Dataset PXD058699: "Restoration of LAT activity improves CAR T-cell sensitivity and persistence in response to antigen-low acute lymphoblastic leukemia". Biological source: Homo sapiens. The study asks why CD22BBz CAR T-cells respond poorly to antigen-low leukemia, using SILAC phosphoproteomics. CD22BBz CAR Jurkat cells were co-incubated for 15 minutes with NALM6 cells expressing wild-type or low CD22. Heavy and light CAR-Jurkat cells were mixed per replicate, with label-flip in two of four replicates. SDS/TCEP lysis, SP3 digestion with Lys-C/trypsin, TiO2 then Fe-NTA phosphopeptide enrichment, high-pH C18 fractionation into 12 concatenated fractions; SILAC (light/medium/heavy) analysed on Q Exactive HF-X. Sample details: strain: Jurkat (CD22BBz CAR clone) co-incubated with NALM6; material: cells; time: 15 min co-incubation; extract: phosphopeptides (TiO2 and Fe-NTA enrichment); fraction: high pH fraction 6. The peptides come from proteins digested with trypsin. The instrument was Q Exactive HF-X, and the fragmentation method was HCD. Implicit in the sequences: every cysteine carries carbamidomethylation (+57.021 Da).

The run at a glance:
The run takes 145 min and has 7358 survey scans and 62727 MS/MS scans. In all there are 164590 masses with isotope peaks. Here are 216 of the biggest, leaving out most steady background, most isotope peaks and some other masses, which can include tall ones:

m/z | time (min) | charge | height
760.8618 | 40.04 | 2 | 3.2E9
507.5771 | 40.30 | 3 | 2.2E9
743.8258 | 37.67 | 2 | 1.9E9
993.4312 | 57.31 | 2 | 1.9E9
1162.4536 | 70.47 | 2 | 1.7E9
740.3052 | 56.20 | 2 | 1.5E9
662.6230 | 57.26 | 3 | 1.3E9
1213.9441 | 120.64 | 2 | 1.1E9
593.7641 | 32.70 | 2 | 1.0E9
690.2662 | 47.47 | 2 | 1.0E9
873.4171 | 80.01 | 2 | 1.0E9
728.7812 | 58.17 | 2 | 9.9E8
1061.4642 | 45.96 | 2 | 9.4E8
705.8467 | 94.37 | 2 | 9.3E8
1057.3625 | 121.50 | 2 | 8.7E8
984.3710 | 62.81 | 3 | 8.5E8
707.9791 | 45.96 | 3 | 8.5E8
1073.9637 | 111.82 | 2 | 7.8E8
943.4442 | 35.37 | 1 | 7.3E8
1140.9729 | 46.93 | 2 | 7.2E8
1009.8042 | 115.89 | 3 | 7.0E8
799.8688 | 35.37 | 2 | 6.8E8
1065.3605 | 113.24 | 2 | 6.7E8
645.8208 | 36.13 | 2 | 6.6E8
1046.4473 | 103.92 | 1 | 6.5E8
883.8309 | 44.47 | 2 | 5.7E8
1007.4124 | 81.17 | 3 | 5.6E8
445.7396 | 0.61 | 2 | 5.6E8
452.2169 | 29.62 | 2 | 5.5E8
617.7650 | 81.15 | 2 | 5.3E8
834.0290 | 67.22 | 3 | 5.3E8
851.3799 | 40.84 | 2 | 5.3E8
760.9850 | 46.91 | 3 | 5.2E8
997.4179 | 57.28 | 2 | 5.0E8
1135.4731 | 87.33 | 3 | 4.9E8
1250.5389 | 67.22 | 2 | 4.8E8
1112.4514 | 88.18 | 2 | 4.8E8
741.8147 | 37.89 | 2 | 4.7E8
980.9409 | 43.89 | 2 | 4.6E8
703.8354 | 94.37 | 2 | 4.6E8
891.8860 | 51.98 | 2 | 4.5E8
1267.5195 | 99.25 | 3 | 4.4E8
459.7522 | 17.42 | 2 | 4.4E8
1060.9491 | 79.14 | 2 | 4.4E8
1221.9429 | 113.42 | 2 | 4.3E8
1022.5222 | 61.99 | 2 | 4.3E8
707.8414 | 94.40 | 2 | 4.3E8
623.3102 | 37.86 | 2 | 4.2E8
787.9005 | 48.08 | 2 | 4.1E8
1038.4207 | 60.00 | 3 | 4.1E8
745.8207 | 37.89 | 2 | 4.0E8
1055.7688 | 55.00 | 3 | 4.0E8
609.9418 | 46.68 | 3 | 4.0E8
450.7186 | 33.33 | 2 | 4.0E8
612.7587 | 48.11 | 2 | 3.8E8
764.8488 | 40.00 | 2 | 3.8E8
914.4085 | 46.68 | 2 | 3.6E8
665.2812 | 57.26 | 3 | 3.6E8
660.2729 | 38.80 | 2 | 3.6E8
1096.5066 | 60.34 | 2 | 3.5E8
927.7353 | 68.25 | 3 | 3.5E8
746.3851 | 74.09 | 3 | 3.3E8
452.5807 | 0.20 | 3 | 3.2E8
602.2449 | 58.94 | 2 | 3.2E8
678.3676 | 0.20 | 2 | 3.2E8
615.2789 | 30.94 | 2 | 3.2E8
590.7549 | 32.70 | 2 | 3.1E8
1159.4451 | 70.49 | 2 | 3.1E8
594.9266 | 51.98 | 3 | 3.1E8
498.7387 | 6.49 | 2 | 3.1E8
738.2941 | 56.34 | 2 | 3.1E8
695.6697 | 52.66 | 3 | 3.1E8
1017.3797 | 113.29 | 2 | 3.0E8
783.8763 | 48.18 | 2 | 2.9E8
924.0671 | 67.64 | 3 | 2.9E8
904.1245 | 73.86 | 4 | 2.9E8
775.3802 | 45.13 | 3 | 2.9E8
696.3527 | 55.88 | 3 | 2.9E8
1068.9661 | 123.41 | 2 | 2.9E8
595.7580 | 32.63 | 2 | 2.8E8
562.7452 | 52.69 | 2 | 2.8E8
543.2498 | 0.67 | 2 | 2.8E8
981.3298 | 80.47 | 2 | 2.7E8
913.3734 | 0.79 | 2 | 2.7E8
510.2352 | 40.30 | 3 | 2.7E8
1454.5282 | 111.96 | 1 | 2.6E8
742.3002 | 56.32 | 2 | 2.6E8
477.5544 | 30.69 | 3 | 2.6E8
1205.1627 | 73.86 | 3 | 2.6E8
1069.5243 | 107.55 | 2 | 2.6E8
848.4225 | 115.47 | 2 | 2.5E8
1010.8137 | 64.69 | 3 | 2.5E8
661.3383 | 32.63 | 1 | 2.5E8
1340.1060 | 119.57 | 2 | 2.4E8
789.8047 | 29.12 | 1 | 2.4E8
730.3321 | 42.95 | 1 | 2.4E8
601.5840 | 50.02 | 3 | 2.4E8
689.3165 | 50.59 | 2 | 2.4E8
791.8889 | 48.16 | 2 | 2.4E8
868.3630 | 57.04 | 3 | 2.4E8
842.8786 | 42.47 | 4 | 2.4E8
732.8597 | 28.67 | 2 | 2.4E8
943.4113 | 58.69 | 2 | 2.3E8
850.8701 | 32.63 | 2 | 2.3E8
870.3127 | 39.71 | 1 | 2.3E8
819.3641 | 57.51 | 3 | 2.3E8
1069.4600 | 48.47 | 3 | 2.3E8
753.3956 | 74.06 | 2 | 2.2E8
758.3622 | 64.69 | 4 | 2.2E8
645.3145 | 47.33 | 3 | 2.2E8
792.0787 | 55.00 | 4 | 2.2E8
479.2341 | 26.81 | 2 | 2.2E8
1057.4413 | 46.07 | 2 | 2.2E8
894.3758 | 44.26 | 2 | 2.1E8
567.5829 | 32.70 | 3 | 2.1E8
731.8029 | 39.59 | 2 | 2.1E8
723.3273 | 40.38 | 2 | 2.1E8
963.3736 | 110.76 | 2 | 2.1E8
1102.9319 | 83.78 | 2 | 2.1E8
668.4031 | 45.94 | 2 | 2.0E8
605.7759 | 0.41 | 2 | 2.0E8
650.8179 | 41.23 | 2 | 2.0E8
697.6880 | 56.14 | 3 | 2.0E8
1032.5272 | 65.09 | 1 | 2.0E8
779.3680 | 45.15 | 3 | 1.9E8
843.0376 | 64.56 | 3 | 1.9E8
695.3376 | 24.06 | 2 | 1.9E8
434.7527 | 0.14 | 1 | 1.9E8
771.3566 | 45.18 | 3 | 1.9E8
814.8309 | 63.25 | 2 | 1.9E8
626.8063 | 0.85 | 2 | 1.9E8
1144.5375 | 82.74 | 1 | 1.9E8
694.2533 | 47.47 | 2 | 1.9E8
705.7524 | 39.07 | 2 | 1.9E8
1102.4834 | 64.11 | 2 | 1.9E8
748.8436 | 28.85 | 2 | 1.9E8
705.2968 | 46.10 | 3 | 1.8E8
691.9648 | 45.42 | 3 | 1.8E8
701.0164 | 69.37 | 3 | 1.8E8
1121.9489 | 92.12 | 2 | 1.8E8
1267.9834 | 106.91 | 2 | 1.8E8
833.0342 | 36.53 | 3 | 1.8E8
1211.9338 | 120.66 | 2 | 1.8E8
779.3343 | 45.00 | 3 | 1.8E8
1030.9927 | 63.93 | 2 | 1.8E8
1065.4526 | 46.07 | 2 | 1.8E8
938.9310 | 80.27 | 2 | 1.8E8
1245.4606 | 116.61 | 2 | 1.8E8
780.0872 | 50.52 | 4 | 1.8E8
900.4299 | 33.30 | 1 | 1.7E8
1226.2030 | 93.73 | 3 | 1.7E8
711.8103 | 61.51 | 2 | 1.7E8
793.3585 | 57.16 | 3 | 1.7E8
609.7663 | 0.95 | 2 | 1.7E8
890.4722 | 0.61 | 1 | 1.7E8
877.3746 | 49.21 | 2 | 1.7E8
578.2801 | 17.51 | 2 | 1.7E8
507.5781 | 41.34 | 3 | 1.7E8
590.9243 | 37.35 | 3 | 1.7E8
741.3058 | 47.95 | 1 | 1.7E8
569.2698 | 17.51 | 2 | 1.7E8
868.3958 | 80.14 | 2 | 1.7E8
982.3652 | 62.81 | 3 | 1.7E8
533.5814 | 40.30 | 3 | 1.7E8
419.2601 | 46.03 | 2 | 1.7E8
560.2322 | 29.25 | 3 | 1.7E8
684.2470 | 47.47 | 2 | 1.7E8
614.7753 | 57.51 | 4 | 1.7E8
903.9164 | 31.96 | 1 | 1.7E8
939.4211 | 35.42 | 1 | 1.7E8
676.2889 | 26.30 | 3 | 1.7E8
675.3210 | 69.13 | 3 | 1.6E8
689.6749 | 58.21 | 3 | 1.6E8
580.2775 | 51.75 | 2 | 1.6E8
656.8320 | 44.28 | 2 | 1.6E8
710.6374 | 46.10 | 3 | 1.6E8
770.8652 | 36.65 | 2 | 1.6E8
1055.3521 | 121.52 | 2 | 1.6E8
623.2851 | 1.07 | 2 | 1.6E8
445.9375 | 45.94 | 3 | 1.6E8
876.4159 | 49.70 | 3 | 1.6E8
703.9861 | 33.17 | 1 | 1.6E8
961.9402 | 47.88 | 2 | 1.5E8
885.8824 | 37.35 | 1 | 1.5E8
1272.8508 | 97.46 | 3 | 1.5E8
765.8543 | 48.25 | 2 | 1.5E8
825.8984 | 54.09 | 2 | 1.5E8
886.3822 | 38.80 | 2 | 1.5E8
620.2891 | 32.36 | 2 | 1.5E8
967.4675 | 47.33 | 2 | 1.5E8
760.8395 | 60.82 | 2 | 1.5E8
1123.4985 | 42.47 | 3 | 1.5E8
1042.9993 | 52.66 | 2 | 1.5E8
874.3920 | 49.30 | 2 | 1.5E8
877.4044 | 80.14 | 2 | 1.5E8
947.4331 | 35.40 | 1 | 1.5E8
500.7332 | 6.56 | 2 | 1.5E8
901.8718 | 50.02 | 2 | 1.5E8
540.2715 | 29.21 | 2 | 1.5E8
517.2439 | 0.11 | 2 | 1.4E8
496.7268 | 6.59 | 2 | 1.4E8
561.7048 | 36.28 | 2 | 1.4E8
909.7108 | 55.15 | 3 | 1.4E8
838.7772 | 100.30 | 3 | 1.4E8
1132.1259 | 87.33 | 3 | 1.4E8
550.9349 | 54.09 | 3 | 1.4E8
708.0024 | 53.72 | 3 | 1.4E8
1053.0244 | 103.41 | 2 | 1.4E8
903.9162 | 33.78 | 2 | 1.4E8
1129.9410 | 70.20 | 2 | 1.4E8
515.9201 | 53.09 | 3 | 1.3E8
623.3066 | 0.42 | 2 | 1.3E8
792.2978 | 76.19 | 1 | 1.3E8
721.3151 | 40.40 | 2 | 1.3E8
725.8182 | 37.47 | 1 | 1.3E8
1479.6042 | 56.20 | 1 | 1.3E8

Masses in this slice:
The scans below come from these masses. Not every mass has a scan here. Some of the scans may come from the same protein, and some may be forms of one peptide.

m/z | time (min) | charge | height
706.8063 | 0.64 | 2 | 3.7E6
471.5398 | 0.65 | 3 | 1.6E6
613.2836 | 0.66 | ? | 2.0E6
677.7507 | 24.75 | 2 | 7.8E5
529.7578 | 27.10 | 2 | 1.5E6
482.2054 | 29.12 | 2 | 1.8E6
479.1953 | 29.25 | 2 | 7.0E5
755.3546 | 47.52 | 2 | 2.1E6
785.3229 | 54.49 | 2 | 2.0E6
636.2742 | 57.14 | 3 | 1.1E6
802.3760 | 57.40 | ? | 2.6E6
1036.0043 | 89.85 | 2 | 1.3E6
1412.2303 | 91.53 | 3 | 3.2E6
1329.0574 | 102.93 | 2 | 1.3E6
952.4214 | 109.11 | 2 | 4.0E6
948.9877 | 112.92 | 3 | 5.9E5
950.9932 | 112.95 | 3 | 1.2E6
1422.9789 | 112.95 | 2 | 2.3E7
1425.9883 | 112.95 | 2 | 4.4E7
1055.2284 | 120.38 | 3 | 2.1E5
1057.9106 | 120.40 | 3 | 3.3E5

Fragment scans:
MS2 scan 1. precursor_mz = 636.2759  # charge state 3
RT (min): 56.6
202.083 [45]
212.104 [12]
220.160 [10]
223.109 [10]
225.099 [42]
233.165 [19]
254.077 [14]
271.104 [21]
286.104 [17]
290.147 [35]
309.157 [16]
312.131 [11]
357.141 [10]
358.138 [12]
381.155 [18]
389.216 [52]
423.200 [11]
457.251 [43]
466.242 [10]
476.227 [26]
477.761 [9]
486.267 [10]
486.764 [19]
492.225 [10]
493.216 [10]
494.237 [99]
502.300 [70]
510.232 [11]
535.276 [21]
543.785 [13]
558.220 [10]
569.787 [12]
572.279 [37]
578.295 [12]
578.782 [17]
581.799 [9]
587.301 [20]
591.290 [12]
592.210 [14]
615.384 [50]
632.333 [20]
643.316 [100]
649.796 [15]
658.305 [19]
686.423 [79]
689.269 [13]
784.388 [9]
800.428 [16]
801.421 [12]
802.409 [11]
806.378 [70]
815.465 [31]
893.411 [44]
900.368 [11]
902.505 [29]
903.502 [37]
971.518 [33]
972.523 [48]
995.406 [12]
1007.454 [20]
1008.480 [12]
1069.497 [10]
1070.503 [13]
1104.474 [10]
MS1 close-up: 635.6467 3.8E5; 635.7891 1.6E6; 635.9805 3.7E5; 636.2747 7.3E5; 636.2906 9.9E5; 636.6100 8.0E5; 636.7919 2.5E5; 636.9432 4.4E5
Top hit: SHSS(ph)LPPNNSYADFER(+6) (probable); or SHS(ph)SLPPNNSYADFER(+6) (unlikely)
Peak annotations (best match): 225.099 -> b2; 309.157 -> int(PPN); 312.131 -> b3; 381.155 -> b4-H3PO4; 423.200 -> int(PPNN); 457.251 -> y3; 494.237 -> b5-H3PO4; 510.232 -> int(PPNNS); 572.279 -> y4; 591.290 -> b6-H3PO4; 592.210 -> b5; 643.316 -> y5; 649.796 -> y11-NH3++; 658.305 -> y11++; 689.269 -> b6; 806.378 -> y6; 893.411 -> y7; 900.368 -> b8; 1007.454 -> y8; 1104.474 -> y9-NH3

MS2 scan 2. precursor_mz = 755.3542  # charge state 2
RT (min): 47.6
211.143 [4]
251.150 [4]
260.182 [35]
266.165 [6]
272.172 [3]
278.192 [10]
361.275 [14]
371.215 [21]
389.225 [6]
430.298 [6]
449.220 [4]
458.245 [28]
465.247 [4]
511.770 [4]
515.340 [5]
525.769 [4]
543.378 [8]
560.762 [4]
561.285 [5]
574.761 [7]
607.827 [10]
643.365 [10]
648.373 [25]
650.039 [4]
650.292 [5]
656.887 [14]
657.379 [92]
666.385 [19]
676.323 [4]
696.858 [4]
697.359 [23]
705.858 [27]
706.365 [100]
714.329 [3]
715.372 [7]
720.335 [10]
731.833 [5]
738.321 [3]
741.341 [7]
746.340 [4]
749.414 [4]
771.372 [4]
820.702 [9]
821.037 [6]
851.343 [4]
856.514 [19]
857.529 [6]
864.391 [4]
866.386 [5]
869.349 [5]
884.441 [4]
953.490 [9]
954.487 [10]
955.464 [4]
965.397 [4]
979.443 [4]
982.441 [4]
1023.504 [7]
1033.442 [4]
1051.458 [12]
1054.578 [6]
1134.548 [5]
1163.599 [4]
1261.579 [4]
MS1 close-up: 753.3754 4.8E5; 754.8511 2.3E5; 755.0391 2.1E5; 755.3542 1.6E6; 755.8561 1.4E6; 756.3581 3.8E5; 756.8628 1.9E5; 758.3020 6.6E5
Top hit: R(+6)PES(ph)PSEIS(ph)PIK(+4) (confident)
Peak annotations: 211.143 -> int(PI); 260.182 -> b2; 361.275 -> y3; 371.215 -> b3-H2O; 389.225 -> b3; 430.298 -> y4-H3PO4; 458.245 -> b4-H3PO4; 543.378 -> y5-H3PO4; 574.761 -> b10-H3PO4++; 706.365 -> parent-H3PO4++; 771.372 -> b7-H3PO4; 851.343 -> b7-H2O; 856.514 -> y8-H3PO4; 869.349 -> b7; 954.487 -> y8; 982.441 -> b8; 1023.504 -> y9-H3PO4; 1051.458 -> b9-H3PO4

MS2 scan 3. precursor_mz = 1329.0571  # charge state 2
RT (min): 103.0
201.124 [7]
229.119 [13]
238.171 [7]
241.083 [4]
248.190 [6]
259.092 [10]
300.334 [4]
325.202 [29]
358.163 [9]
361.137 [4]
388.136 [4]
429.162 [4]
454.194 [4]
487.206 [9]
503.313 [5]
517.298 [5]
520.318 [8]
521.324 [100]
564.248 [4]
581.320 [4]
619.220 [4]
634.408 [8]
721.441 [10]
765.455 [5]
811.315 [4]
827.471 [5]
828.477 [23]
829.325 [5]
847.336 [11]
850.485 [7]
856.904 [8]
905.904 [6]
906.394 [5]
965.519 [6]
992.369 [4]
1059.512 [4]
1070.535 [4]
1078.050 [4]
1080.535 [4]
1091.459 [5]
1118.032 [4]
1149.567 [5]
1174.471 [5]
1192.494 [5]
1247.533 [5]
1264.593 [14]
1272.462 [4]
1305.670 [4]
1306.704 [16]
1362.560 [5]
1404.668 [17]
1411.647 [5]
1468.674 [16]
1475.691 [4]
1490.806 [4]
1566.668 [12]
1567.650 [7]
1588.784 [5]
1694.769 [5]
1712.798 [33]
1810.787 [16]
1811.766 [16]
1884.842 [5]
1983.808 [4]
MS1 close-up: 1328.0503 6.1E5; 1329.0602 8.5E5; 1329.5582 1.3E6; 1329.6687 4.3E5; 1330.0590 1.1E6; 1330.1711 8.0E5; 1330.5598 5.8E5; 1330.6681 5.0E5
Top hit: VEEESTGDPFGFDS(ph)DDESLPVSSK(+4) (confident)
Peak annotations: 201.124 -> a2; 229.119 -> b2; 238.171 -> y2; 241.083 -> int(EE-H2O); 259.092 -> int(EE); 325.202 -> y3; 358.163 -> b3; 361.137 -> int(STGD); 388.136 -> int(EEE); 487.206 -> b4; 503.313 -> y5-H2O; 521.324 -> y5; 564.248 -> int(PFGFD); 634.408 -> y6; 721.441 -> y7; 829.325 -> b8-H2O; 847.336 -> b8; 850.485 -> y8; 856.904 -> y16-H3PO4++; 905.904 -> y16++; 965.519 -> y9; 1080.535 -> y10; 1091.459 -> b10; 1149.567 -> y11-H3PO4; 1247.533 -> y11; 1264.593 -> y12-H3PO4; 1362.560 -> y12; 1411.647 -> y13-H3PO4; 1468.674 -> y14-H3PO4; 1566.668 -> y14; 1712.798 -> y16-H3PO4; 1810.787 -> y16; 1884.842 -> y18-H3PO4

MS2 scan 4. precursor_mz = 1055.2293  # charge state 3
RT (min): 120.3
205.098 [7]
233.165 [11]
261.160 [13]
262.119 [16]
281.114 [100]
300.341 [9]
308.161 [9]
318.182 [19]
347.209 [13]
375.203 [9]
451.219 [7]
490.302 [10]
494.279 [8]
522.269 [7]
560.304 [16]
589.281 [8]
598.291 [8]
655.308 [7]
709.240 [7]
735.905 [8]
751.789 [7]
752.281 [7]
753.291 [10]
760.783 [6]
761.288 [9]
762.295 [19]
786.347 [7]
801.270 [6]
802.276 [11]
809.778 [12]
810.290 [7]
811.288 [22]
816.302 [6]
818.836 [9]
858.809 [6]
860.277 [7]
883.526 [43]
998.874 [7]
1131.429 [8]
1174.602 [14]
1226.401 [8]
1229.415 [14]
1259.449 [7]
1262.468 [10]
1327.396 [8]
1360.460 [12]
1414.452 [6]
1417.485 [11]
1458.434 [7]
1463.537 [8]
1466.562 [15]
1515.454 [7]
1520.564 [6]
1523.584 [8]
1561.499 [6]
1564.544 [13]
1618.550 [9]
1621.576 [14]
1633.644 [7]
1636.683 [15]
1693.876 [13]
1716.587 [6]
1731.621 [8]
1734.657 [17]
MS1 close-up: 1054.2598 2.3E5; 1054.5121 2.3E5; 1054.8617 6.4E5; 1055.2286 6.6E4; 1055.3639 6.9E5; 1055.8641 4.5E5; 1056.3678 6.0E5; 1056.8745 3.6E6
Top hit: YPDLSLVKEEPPEPVPS(ph)PIIPILPSTAGK (possible)
Peak annotations: 560.304 -> y6; 735.905 -> y14++; 883.526 -> y9; 1174.602 -> b10; 1693.876 -> b15

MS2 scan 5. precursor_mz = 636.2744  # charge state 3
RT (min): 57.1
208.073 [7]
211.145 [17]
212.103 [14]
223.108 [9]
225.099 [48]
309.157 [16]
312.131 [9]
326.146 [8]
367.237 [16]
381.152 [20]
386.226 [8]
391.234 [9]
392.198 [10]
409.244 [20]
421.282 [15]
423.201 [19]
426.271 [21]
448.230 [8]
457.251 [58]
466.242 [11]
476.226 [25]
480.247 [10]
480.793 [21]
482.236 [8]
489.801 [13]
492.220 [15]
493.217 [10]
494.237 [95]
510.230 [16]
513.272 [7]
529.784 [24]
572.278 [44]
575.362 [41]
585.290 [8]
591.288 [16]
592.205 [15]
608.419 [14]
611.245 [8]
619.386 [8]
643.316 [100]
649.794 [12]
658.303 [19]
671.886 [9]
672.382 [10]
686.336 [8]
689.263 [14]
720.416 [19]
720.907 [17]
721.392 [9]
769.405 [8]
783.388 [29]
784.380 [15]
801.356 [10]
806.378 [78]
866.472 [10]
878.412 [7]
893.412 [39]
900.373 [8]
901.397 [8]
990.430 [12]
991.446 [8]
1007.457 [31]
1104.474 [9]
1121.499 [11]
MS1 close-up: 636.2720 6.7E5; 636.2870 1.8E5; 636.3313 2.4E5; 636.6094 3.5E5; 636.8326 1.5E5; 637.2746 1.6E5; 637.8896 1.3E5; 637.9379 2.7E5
The same precursor as scan 1 and at about the same time. Recurring here: scan 1's b6, y3, y4, y5, y6, y7, y8 and y11++.
Top hit: SHSS(ph)LPPNNSYADFER(+6) (probable); or SHS(ph)SLPPNNSYADFER(+6) (unlikely)
Peak annotations (best match): 211.145 -> int(LP); 212.103 -> int(PN); 225.099 -> b2; 309.157 -> int(PPN); 312.131 -> b3; 326.146 -> int(PNN); 381.152 -> b4-H3PO4; 423.201 -> int(PPNN); 457.251 -> y3; 494.237 -> b5-H3PO4; 510.230 -> int(PPNNS); 572.278 -> y4; 591.288 -> b6-H3PO4; 643.316 -> y5; 649.794 -> y11-NH3++; 658.303 -> y11++; 689.263 -> b6; 806.378 -> y6; 893.412 -> y7; 990.430 -> y8-NH3; 1007.457 -> y8; 1104.474 -> y9-NH3; 1121.499 -> y9

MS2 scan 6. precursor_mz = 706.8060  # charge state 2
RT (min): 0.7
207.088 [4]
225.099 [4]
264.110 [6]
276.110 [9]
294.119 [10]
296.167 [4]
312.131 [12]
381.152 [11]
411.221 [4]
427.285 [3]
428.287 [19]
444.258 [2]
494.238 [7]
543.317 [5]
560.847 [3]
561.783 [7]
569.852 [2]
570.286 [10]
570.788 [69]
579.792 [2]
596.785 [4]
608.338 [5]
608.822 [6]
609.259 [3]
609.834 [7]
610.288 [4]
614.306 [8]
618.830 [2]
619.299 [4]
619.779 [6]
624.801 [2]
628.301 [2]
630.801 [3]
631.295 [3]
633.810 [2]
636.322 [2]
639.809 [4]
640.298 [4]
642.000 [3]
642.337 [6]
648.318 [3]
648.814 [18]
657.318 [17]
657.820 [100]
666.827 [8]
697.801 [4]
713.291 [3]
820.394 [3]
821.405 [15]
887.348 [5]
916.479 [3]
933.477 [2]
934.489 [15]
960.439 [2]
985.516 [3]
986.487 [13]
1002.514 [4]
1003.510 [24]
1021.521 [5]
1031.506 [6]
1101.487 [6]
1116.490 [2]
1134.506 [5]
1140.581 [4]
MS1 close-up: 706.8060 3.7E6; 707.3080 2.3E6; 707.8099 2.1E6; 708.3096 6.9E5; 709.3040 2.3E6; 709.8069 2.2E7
Top hit: SSHS(ph)LDYDK(+4)DR(+6) (confident)
Peak annotations: 207.088 -> int(SH-H2O); 225.099 -> int(SH); 294.119 -> b3-H2O; 296.167 -> y2; 312.131 -> b3; 381.152 -> b4-H3PO4; 411.221 -> int(YDK(+4)); 428.287 -> y3; 494.238 -> b5-H3PO4; 543.317 -> y4; 570.788 -> y9-H3PO4++; 609.259 -> b6-H3PO4; 614.306 -> y10-H3PO4++; 619.779 -> y9++; 657.820 -> parent-H3PO4++; 697.801 -> parent-H2O++; 821.405 -> y6; 887.348 -> b8-H3PO4; 916.479 -> y7-H2O; 934.489 -> y7; 1003.510 -> y8-H3PO4; 1101.487 -> y8; 1134.506 -> b10-H3PO4

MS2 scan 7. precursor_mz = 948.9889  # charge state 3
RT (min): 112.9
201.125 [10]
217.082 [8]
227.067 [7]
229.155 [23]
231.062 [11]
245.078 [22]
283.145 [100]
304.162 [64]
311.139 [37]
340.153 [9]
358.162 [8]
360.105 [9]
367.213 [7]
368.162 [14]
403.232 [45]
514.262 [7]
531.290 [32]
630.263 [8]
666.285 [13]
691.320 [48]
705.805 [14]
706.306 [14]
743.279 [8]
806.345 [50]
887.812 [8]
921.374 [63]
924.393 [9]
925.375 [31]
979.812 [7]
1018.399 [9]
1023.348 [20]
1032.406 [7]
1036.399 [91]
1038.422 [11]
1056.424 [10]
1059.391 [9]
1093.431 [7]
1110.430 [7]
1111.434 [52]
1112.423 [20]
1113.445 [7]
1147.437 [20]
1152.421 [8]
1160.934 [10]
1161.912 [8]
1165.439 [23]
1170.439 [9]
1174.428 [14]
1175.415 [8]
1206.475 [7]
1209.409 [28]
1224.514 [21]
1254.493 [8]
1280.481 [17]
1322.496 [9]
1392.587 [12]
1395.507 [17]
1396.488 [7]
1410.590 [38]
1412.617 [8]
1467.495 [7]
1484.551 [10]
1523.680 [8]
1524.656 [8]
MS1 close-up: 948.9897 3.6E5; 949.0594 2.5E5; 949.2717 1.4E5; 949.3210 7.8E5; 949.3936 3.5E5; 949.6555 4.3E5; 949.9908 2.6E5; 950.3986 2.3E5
Top hit: YFGFDDLS(ph)ES(ph)EDDEDDDCQVER (confident)
Peak annotations: 217.082 -> int(ED-CO); 227.067 -> int(ED-H2O); 231.062 -> int(DD); 245.078 -> int(ED); 283.145 -> a2; 304.162 -> y2; 311.139 -> b2; 360.105 -> int(EDD); 368.162 -> b3; 403.232 -> y3; 514.262 -> y4-NH3; 531.290 -> y4; 630.263 -> b5; 691.320 -> y5; 806.345 -> y6; 921.374 -> y7; 1018.399 -> y8-H2O; 1036.399 -> y8; 1056.424 -> b9-H3PO4; 1147.437 -> y9-H2O; 1165.439 -> y9; 1280.481 -> y10; 1395.507 -> y11; 1467.495 -> b12-H3PO4

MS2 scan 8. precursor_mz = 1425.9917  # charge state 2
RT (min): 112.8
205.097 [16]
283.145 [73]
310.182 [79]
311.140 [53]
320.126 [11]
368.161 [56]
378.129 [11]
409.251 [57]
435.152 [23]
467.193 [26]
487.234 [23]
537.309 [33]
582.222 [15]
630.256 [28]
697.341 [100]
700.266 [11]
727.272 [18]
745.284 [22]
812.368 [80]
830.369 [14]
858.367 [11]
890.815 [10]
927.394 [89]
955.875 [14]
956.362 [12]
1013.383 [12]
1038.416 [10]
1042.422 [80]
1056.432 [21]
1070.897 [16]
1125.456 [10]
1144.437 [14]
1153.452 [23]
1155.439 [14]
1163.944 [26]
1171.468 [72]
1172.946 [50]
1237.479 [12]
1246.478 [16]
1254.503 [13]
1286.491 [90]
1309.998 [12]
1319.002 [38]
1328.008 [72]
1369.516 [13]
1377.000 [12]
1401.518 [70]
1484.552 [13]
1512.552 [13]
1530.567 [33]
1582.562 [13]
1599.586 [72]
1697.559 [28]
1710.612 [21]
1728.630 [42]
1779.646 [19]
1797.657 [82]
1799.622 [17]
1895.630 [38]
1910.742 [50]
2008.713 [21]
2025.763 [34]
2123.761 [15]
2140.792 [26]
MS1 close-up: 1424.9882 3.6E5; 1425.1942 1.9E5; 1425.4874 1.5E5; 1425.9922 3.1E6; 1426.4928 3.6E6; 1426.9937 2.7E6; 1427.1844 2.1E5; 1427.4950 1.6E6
Relative to scan 7, the neutral mass is about 6.02 Da heavier. Shared peaks include scan 7's b2, b3 and b5. Shifted by that mass: scan 7's y2 to 310.182, y3 to 409.251, y4 to 537.309, y5 to 697.341, y6 to 812.368.
Top hit: YFGFDDLS(ph)ES(ph)EDDEDDDCQVER(+6) (confident)
Peak annotations: 205.097 -> int(FG); 283.145 -> a2; 310.182 -> y2; 311.140 -> b2; 320.126 -> int(GFD); 368.161 -> b3; 378.129 -> int(FDD); 409.251 -> y3; 435.152 -> int(GFDD); 467.193 -> int(FGFD); 537.309 -> y4; 630.256 -> b5; 697.341 -> y5; 727.272 -> b6-H2O; 745.284 -> b6; 812.368 -> y6; 830.369 -> a7; 858.367 -> b7; 927.394 -> y7; 1042.422 -> y8; 1056.432 -> b9-H3PO4; 1153.452 -> y9-H2O; 1171.468 -> y9; 1286.491 -> y10; 1377.000 -> parent-H3PO4++; 1401.518 -> y11; 1512.552 -> y12-H2O; 1530.567 -> y12; 1599.586 -> y13-H3PO4; 1697.559 -> y13; 1728.630 -> y14-H3PO4; 1895.630 -> y15-H3PO4; 2008.713 -> y16-H3PO4

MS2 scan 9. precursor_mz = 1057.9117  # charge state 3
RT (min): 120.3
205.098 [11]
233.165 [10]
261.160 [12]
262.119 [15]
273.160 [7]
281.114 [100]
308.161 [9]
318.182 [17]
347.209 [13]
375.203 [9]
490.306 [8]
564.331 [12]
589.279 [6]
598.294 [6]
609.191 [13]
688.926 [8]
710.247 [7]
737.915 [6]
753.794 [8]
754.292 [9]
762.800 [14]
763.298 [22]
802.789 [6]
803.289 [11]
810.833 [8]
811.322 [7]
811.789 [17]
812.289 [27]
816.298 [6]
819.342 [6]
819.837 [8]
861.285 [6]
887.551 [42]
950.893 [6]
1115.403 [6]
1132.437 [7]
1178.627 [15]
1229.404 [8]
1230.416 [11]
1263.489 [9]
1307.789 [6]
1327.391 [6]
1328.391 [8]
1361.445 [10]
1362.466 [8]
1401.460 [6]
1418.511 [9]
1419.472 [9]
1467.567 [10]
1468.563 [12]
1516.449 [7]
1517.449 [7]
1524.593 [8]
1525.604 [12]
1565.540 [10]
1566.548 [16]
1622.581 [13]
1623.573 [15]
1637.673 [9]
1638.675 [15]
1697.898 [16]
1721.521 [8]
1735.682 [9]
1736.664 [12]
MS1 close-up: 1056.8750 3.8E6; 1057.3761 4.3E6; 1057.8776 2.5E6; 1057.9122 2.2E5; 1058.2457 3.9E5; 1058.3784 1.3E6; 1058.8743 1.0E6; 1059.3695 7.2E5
Top hit: YPDLSLVK(+4)EEPPEPVPS(ph)PIIPILPSTAGK(+4) (possible)
Peak annotations: 564.331 -> y6; 688.926 -> y14-H3PO4++; 737.915 -> y14++; 887.551 -> y9; 1178.627 -> b10; 1697.898 -> b15

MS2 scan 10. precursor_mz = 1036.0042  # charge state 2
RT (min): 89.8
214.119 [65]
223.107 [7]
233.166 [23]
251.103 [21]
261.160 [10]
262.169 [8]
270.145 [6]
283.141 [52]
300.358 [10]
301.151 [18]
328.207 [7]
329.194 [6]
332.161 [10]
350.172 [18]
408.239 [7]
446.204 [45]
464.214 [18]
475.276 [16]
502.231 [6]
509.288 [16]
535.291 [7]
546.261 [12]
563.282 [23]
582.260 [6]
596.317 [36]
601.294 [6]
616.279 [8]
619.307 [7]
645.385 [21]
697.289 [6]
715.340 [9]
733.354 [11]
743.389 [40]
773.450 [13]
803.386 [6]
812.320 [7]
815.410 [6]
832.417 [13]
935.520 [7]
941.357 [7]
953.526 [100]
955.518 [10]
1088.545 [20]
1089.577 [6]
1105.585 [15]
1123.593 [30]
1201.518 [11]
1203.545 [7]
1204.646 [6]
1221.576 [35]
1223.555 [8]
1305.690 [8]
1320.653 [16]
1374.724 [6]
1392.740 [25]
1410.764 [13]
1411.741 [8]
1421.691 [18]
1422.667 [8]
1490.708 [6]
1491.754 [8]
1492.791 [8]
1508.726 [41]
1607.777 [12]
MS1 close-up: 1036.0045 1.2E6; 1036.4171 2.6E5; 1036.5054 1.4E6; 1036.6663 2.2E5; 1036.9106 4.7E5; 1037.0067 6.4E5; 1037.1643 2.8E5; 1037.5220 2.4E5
Top hit: NVSYVSTVST(ph)PIFSTQEK(+4) (likely); or NVSYVSTVS(ph)TPIFSTQEK(+4) (unlikely)
Peak annotations (best match): 214.119 -> b2; 223.107 -> int(SY-CO); 233.166 -> int(IF-CO); 251.103 -> int(SY); 261.160 -> int(IF); 262.169 -> y2-H2O; 283.141 -> b3-H2O; 301.151 -> b3; 332.161 -> int(VSY-H2O); 350.172 -> int(VSY); 408.239 -> y3; 446.204 -> b4-H2O; 464.214 -> b4; 509.288 -> y4; 535.291 -> a5; 546.261 -> b5-NH3; 563.282 -> b5; 596.317 -> y5; 733.354 -> b7-H2O; 743.389 -> y6; 832.417 -> b8-H2O; 935.520 -> y8-H2O; 953.526 -> y8; 1123.593 -> y10-H3PO4; 1221.576 -> y10; 1320.653 -> y11; 1421.691 -> y12; 1490.708 -> y13-H2O; 1508.726 -> y13; 1607.777 -> y14

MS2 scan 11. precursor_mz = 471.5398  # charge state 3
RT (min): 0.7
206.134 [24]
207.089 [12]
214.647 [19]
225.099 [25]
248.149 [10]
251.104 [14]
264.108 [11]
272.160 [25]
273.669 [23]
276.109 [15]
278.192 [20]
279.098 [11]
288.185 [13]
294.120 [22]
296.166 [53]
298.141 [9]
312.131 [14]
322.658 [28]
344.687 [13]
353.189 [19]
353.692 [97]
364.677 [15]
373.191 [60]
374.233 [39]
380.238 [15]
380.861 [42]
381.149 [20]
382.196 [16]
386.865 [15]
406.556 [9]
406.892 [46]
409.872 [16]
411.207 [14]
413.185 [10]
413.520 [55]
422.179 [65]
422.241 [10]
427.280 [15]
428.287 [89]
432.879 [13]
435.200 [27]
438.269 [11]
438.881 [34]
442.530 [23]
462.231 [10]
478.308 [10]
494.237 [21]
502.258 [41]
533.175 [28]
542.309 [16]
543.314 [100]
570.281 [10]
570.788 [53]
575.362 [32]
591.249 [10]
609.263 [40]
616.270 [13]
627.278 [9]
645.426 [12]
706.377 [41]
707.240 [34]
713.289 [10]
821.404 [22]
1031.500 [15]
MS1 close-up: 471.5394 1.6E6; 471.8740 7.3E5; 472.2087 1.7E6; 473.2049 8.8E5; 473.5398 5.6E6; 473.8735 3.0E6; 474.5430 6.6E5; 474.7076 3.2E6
The same neutral mass as scan 6, at another charge and at about the same time. Recurring here: that scan's b3, y2, y3, y4 and y6.
Top hit: SSHS(ph)LDYDK(+4)DR(+6) (confident)
Peak annotations: 206.134 -> y3-NH3++; 207.089 -> int(SH-H2O); 214.647 -> y3++; 225.099 -> int(SH); 251.104 -> int(DY-CO); 272.160 -> y4++; 279.098 -> int(DY); 294.120 -> b3-H2O; 296.166 -> y2; 312.131 -> b3; 344.687 -> y5-H2O++; 353.692 -> y5++; 381.149 -> b4-H3PO4; 411.207 -> y6++; 413.520 -> y9+++; 428.287 -> y3; 438.881 -> parent-H3PO4+++; 442.530 -> y10+++; 494.237 -> b5-H3PO4; 502.258 -> y8-H3PO4++; 533.175 -> int(HS(ph)LD); 543.314 -> y4; 570.788 -> y9-H3PO4++; 609.263 -> b6-H3PO4; 706.377 -> y5; 707.240 -> b6; 821.404 -> y6

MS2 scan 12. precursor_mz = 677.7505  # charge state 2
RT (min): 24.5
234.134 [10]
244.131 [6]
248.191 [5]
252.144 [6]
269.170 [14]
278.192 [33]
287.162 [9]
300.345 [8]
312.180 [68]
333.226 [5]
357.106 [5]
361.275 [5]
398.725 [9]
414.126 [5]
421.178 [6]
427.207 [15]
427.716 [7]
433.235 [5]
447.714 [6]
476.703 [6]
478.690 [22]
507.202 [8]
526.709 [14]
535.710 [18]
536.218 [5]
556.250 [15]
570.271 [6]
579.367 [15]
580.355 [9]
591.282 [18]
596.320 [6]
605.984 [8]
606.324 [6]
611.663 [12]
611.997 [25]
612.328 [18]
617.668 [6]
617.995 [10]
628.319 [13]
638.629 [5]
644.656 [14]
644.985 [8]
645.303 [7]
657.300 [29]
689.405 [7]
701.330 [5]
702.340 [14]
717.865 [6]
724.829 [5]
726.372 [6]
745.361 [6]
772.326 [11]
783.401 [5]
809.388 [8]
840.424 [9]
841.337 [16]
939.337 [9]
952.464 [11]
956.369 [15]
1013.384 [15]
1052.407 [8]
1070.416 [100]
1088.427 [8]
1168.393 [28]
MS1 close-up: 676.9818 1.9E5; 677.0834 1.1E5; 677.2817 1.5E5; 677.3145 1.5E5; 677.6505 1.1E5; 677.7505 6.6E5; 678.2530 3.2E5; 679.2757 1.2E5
Top hit: SVGGDS(ph)DTEDMR(+6) (confident)
Peak annotations: 244.131 -> b3; 312.180 -> y2; 421.178 -> y7-H3PO4++; 427.207 -> y3; 478.690 -> y8-H3PO4++; 507.202 -> y9-H3PO4++; 535.710 -> y10-H3PO4++; 556.250 -> y4; 657.300 -> y5; 772.326 -> y6; 956.369 -> y8-H3PO4; 1070.416 -> y10-H3PO4; 1168.393 -> y10

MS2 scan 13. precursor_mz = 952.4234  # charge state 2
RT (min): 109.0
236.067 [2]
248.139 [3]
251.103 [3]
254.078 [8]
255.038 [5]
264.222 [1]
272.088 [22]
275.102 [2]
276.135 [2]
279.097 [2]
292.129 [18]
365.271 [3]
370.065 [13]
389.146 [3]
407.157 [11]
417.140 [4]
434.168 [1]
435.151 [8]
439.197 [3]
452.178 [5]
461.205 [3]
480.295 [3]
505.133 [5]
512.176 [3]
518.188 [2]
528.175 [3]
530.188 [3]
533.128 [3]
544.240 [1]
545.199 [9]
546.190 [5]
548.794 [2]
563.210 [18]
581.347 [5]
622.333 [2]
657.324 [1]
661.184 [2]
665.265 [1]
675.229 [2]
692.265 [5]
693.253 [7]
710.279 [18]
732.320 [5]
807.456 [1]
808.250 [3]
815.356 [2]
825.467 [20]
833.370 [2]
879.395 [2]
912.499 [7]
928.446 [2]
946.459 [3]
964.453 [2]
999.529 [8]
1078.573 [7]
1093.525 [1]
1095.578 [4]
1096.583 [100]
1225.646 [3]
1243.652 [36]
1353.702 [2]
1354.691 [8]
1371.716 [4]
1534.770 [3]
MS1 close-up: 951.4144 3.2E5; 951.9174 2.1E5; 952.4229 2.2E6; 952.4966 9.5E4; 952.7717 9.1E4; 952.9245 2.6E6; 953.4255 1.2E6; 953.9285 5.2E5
Top hit: SS(ph)DYQFPSSPFTDTLK(+4) (likely); or S(ph)SDYQFPSSPFTDTLK(+4) (unlikely)
Peak annotations (best match): 248.139 -> int(QF-CO); 251.103 -> int(DY-CO); 255.038 -> b2; 264.222 -> y2; 272.088 -> b3-H3PO4; 276.135 -> int(QF); 279.097 -> int(DY); 292.129 -> int(YQ); 365.271 -> y3; 370.065 -> b3; 407.157 -> int(DYQ); 435.151 -> b4-H3PO4; 439.197 -> int(YQF); 461.205 -> int(PFTD); 480.295 -> y4; 505.133 -> a4; 533.128 -> b4; 548.794 -> y10++; 563.210 -> b5-H3PO4; 581.347 -> y5; 622.333 -> y11++; 661.184 -> b5; 710.279 -> b6-H3PO4; 807.456 -> y7-H2O; 808.250 -> b6; 825.467 -> y7; 912.499 -> y8; 999.529 -> y9; 1078.573 -> y10-H2O; 1096.583 -> y10; 1225.646 -> y11-H2O; 1243.652 -> y11; 1353.702 -> y12-H2O; 1354.691 -> y12-NH3; 1371.716 -> y12; 1534.770 -> y13

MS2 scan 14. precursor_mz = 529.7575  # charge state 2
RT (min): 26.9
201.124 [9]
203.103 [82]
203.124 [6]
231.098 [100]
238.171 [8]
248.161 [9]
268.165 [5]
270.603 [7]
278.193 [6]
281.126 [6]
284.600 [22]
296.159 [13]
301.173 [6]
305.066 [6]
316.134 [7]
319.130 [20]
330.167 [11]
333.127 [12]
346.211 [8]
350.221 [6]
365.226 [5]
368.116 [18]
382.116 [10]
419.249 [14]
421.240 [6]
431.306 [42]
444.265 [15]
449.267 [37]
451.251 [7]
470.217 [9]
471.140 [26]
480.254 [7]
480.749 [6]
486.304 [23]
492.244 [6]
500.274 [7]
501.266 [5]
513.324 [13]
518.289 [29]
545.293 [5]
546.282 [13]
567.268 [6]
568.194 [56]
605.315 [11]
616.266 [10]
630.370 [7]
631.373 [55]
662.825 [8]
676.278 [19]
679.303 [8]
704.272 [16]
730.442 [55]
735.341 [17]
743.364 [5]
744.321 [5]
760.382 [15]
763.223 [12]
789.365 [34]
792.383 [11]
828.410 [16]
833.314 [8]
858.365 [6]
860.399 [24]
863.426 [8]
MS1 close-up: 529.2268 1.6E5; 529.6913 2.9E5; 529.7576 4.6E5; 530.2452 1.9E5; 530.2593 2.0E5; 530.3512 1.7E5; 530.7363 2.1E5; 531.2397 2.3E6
Top hit: TEVLS(ph)PNSK(+4) (confident)
Peak annotations: 203.103 -> a2; 231.098 -> b2; 238.171 -> y2; 330.167 -> b3; 449.267 -> y4; 518.289 -> y5-H3PO4; 616.266 -> y5; 631.373 -> y6-H3PO4; 730.442 -> y7-H3PO4

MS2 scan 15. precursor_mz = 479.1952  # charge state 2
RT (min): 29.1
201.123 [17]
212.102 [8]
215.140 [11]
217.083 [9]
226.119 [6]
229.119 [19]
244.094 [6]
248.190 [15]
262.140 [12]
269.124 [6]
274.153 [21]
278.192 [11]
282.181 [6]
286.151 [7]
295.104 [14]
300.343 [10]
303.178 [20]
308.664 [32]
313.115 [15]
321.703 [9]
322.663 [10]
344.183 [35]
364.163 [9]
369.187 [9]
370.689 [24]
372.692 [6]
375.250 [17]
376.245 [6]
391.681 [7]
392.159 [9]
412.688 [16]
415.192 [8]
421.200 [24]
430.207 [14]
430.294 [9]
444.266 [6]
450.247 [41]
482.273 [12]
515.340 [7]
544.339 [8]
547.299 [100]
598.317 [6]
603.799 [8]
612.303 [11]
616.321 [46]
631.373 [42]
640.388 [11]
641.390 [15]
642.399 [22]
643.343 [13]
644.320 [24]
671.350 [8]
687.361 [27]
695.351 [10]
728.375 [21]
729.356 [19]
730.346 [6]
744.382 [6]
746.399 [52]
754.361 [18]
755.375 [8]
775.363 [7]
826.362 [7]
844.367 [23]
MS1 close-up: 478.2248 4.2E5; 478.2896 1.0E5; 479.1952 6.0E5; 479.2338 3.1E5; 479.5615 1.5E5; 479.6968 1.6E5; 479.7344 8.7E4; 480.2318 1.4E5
Top hit: DGAS(ph)PFQR (confident)
Peak annotations: 244.094 -> b3; 274.153 -> y4++; 286.151 -> y2-NH3; 303.178 -> y2; 308.664 -> y5-H3PO4++; 313.115 -> b4-H3PO4; 344.183 -> y6-H3PO4++; 372.692 -> y7-H3PO4++; 430.207 -> parent-H3PO4++; 450.247 -> y3; 547.299 -> y4; 616.321 -> y5-H3PO4; 687.361 -> y6-H3PO4; 744.382 -> y7-H3PO4

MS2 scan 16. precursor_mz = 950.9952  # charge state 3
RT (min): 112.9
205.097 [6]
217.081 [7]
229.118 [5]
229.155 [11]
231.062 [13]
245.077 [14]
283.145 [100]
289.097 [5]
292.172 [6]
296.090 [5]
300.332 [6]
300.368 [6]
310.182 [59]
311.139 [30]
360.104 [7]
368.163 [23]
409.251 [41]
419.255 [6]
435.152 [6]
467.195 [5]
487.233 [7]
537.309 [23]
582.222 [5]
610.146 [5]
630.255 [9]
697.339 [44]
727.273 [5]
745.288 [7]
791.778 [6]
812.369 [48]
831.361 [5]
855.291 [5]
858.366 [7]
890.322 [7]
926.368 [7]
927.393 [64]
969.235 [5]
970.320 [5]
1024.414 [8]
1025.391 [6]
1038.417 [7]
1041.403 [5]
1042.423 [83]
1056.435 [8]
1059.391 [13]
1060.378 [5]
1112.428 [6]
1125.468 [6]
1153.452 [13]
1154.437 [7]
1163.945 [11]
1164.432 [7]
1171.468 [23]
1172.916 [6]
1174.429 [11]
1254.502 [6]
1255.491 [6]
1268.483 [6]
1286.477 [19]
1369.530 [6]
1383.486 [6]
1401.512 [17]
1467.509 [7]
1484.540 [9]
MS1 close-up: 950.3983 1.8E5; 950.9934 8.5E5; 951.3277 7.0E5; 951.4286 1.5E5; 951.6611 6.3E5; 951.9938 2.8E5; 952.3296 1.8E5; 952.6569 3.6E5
The same neutral mass as scan 8, in a different charge state and at about the same time. Recurring here: scan 8's y4, y5, y6, y7, y8, y9, y10 and y11.
Top hit: YFGFDDLS(ph)ES(ph)EDDEDDDCQVER(+6) (confident)
Peak annotations: 205.097 -> int(FG); 217.081 -> int(ED-CO); 229.118 -> int(DL); 231.062 -> int(DD); 245.077 -> int(ED); 283.145 -> a2; 289.097 -> int(CQ); 292.172 -> y2-H2O; 310.182 -> y2; 311.139 -> b2; 360.104 -> int(EDD); 368.163 -> b3; 409.251 -> y3; 435.152 -> int(GFDD); 467.195 -> int(FGFD); 537.309 -> y4; 630.255 -> b5; 697.339 -> y5; 727.273 -> b6-H2O; 745.288 -> b6; 812.369 -> y6; 858.366 -> b7; 927.393 -> y7; 1024.414 -> y8-H2O; 1025.391 -> y8-NH3; 1042.423 -> y8; 1056.435 -> b9-H3PO4; 1153.452 -> y9-H2O; 1154.437 -> y9-NH3; 1171.468 -> y9; 1268.483 -> y10-H2O; 1286.477 -> y10; 1401.512 -> y11; 1467.509 -> b12-H3PO4

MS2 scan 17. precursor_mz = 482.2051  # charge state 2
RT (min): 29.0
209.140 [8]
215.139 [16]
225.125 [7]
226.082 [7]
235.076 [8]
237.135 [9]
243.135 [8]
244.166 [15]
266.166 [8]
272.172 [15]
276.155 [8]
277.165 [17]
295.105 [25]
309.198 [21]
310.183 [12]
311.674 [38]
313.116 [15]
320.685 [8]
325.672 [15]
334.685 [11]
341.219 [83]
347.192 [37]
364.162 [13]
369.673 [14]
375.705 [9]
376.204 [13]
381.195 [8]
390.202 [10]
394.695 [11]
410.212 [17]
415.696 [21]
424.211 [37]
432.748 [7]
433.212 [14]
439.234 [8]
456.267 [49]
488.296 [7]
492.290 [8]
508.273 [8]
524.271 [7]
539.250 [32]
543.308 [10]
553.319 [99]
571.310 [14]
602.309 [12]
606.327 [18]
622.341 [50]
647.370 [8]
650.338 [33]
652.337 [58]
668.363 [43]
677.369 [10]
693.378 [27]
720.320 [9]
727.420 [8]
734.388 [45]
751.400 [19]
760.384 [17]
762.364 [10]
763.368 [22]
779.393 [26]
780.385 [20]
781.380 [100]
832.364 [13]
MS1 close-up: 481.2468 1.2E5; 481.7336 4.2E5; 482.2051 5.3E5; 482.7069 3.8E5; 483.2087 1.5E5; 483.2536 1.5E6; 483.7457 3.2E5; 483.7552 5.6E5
Compared with scan 15, this peptide measures about 6.02 Da heavier. Shifted by that mass, divided by the ion's charge: that scan's y2 to 309.198, y3 to 456.267, y4 to 553.319, y4++ to 277.165.
Top hit: DGAS(ph)PFQR(+6) (confident)
Peak annotations: 226.082 -> b3-H2O; 277.165 -> y4++; 309.198 -> y2; 311.674 -> y5-H3PO4++; 313.116 -> b4-H3PO4; 347.192 -> y6-H3PO4++; 375.705 -> y7-H3PO4++; 433.212 -> parent-H3PO4++; 439.234 -> y3-NH3; 456.267 -> y3; 553.319 -> y4; 622.341 -> y5-H3PO4; 693.378 -> y6-H3PO4; 720.320 -> y5

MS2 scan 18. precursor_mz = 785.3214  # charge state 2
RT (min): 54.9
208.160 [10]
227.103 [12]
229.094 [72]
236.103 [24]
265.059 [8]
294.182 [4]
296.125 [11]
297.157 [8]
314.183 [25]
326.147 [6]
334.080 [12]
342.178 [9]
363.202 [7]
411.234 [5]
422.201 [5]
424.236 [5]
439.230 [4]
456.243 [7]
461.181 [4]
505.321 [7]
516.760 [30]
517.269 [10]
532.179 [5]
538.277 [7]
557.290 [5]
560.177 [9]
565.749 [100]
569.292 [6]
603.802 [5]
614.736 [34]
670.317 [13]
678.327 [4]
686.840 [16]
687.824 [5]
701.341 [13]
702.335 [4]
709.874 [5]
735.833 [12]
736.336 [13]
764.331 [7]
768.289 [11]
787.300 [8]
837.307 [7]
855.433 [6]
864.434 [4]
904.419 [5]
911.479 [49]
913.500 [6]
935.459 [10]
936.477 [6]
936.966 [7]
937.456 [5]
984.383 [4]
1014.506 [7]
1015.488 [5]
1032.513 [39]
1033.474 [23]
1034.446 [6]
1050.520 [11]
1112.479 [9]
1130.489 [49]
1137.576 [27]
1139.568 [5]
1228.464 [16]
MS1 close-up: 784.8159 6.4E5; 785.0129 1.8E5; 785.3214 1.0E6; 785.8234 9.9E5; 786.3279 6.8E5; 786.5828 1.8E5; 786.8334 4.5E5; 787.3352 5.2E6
Top hit: GGNLPPVS(ph)PNDS(ph)GAK (probable)
Peak annotations: 229.094 -> b3; 294.182 -> int(PPV); 314.183 -> a4; 342.178 -> b4; 411.234 -> a5; 422.201 -> b5-NH3; 439.230 -> b5; 461.181 -> int(PPVS(ph)); 565.749 -> y11-H3PO4++; 614.736 -> y11++; 670.317 -> y7-H3PO4; 736.336 -> parent-H3PO4++; 768.289 -> y7; 837.307 -> y8-H3PO4; 1130.489 -> y11-H3PO4; 1228.464 -> y11

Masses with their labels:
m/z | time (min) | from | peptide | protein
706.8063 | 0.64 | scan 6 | SSHS(ph)LDYDK(+4)DR(+6) | TASOR
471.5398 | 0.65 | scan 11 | SSHS(ph)LDYDK(+4)DR(+6) | TASOR
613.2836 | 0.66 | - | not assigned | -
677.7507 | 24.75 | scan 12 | SVGGDS(ph)DTEDMR(+6) | TASOR
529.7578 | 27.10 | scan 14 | TEVLS(ph)PNSK(+4) | KMT2C
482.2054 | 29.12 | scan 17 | DGAS(ph)PFQR(+6) | KMT2C
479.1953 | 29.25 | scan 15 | DGAS(ph)PFQR | KMT2C
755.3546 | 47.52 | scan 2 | R(+6)PES(ph)PSEIS(ph)PIK(+4) | WAPL
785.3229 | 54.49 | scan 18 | GGNLPPVS(ph)PNDS(ph)GAK | TASOR
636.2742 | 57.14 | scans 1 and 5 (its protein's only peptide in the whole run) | SHSS(ph)LPPNNSYADFER(+6) (site uncertain) | DAPK3 (rests on one peptide)
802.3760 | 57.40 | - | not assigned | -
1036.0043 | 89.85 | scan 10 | NVSYVSTVST(ph)PIFSTQEK(+4) (site uncertain) | TASOR
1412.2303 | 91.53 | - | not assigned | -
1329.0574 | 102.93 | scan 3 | VEEESTGDPFGFDS(ph)DDESLPVSSK(+4) | WAPL
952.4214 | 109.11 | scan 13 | SS(ph)DYQFPSSPFTDTLK(+4) (site uncertain) | TASOR
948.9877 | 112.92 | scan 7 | YFGFDDLS(ph)ES(ph)EDDEDDDCQVER | WAPL
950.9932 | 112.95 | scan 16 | YFGFDDLS(ph)ES(ph)EDDEDDDCQVER(+6) | WAPL
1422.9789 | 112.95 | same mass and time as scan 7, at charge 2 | YFGFDDLS(ph)ES(ph)EDDEDDDCQVER | WAPL
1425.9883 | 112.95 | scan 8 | YFGFDDLS(ph)ES(ph)EDDEDDDCQVER(+6) | WAPL
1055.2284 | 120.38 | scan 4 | YPDLSLVKEEPPEPVPS(ph)PIIPILPSTAGK (uncertain) | KMT2C, if the peptide is right
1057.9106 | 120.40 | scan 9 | YPDLSLVK(+4)EEPPEPVPS(ph)PIIPILPSTAGK(+4) (uncertain) | KMT2C, if the peptide is right

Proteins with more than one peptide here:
- Scans 2, 3, 7, 8 and 16: 3 peptides of Wings apart-like protein homolog (WAPL, Q7Z5K2). These scans cover residues 64-87, 218-229 and 452-473 of its 1190 residues.
- Scans 6, 10, 11, 12, 13 and 18: 5 peptides of Protein TASOR (TASOR, Q9UK61). These scans cover residues 670-680, 694-705, 971-986, 1040-1057 and 1096-1110 of its 1670 residues.
- Scans 14, 15 and 17: 2 peptides of Histone-lysine N-methyltransferase 2C (KMT2C, Q8NEZ4). These scans cover residues 43-50 and 2824-2832 of its 4911 residues. Scans 4 and 9 may belong here too.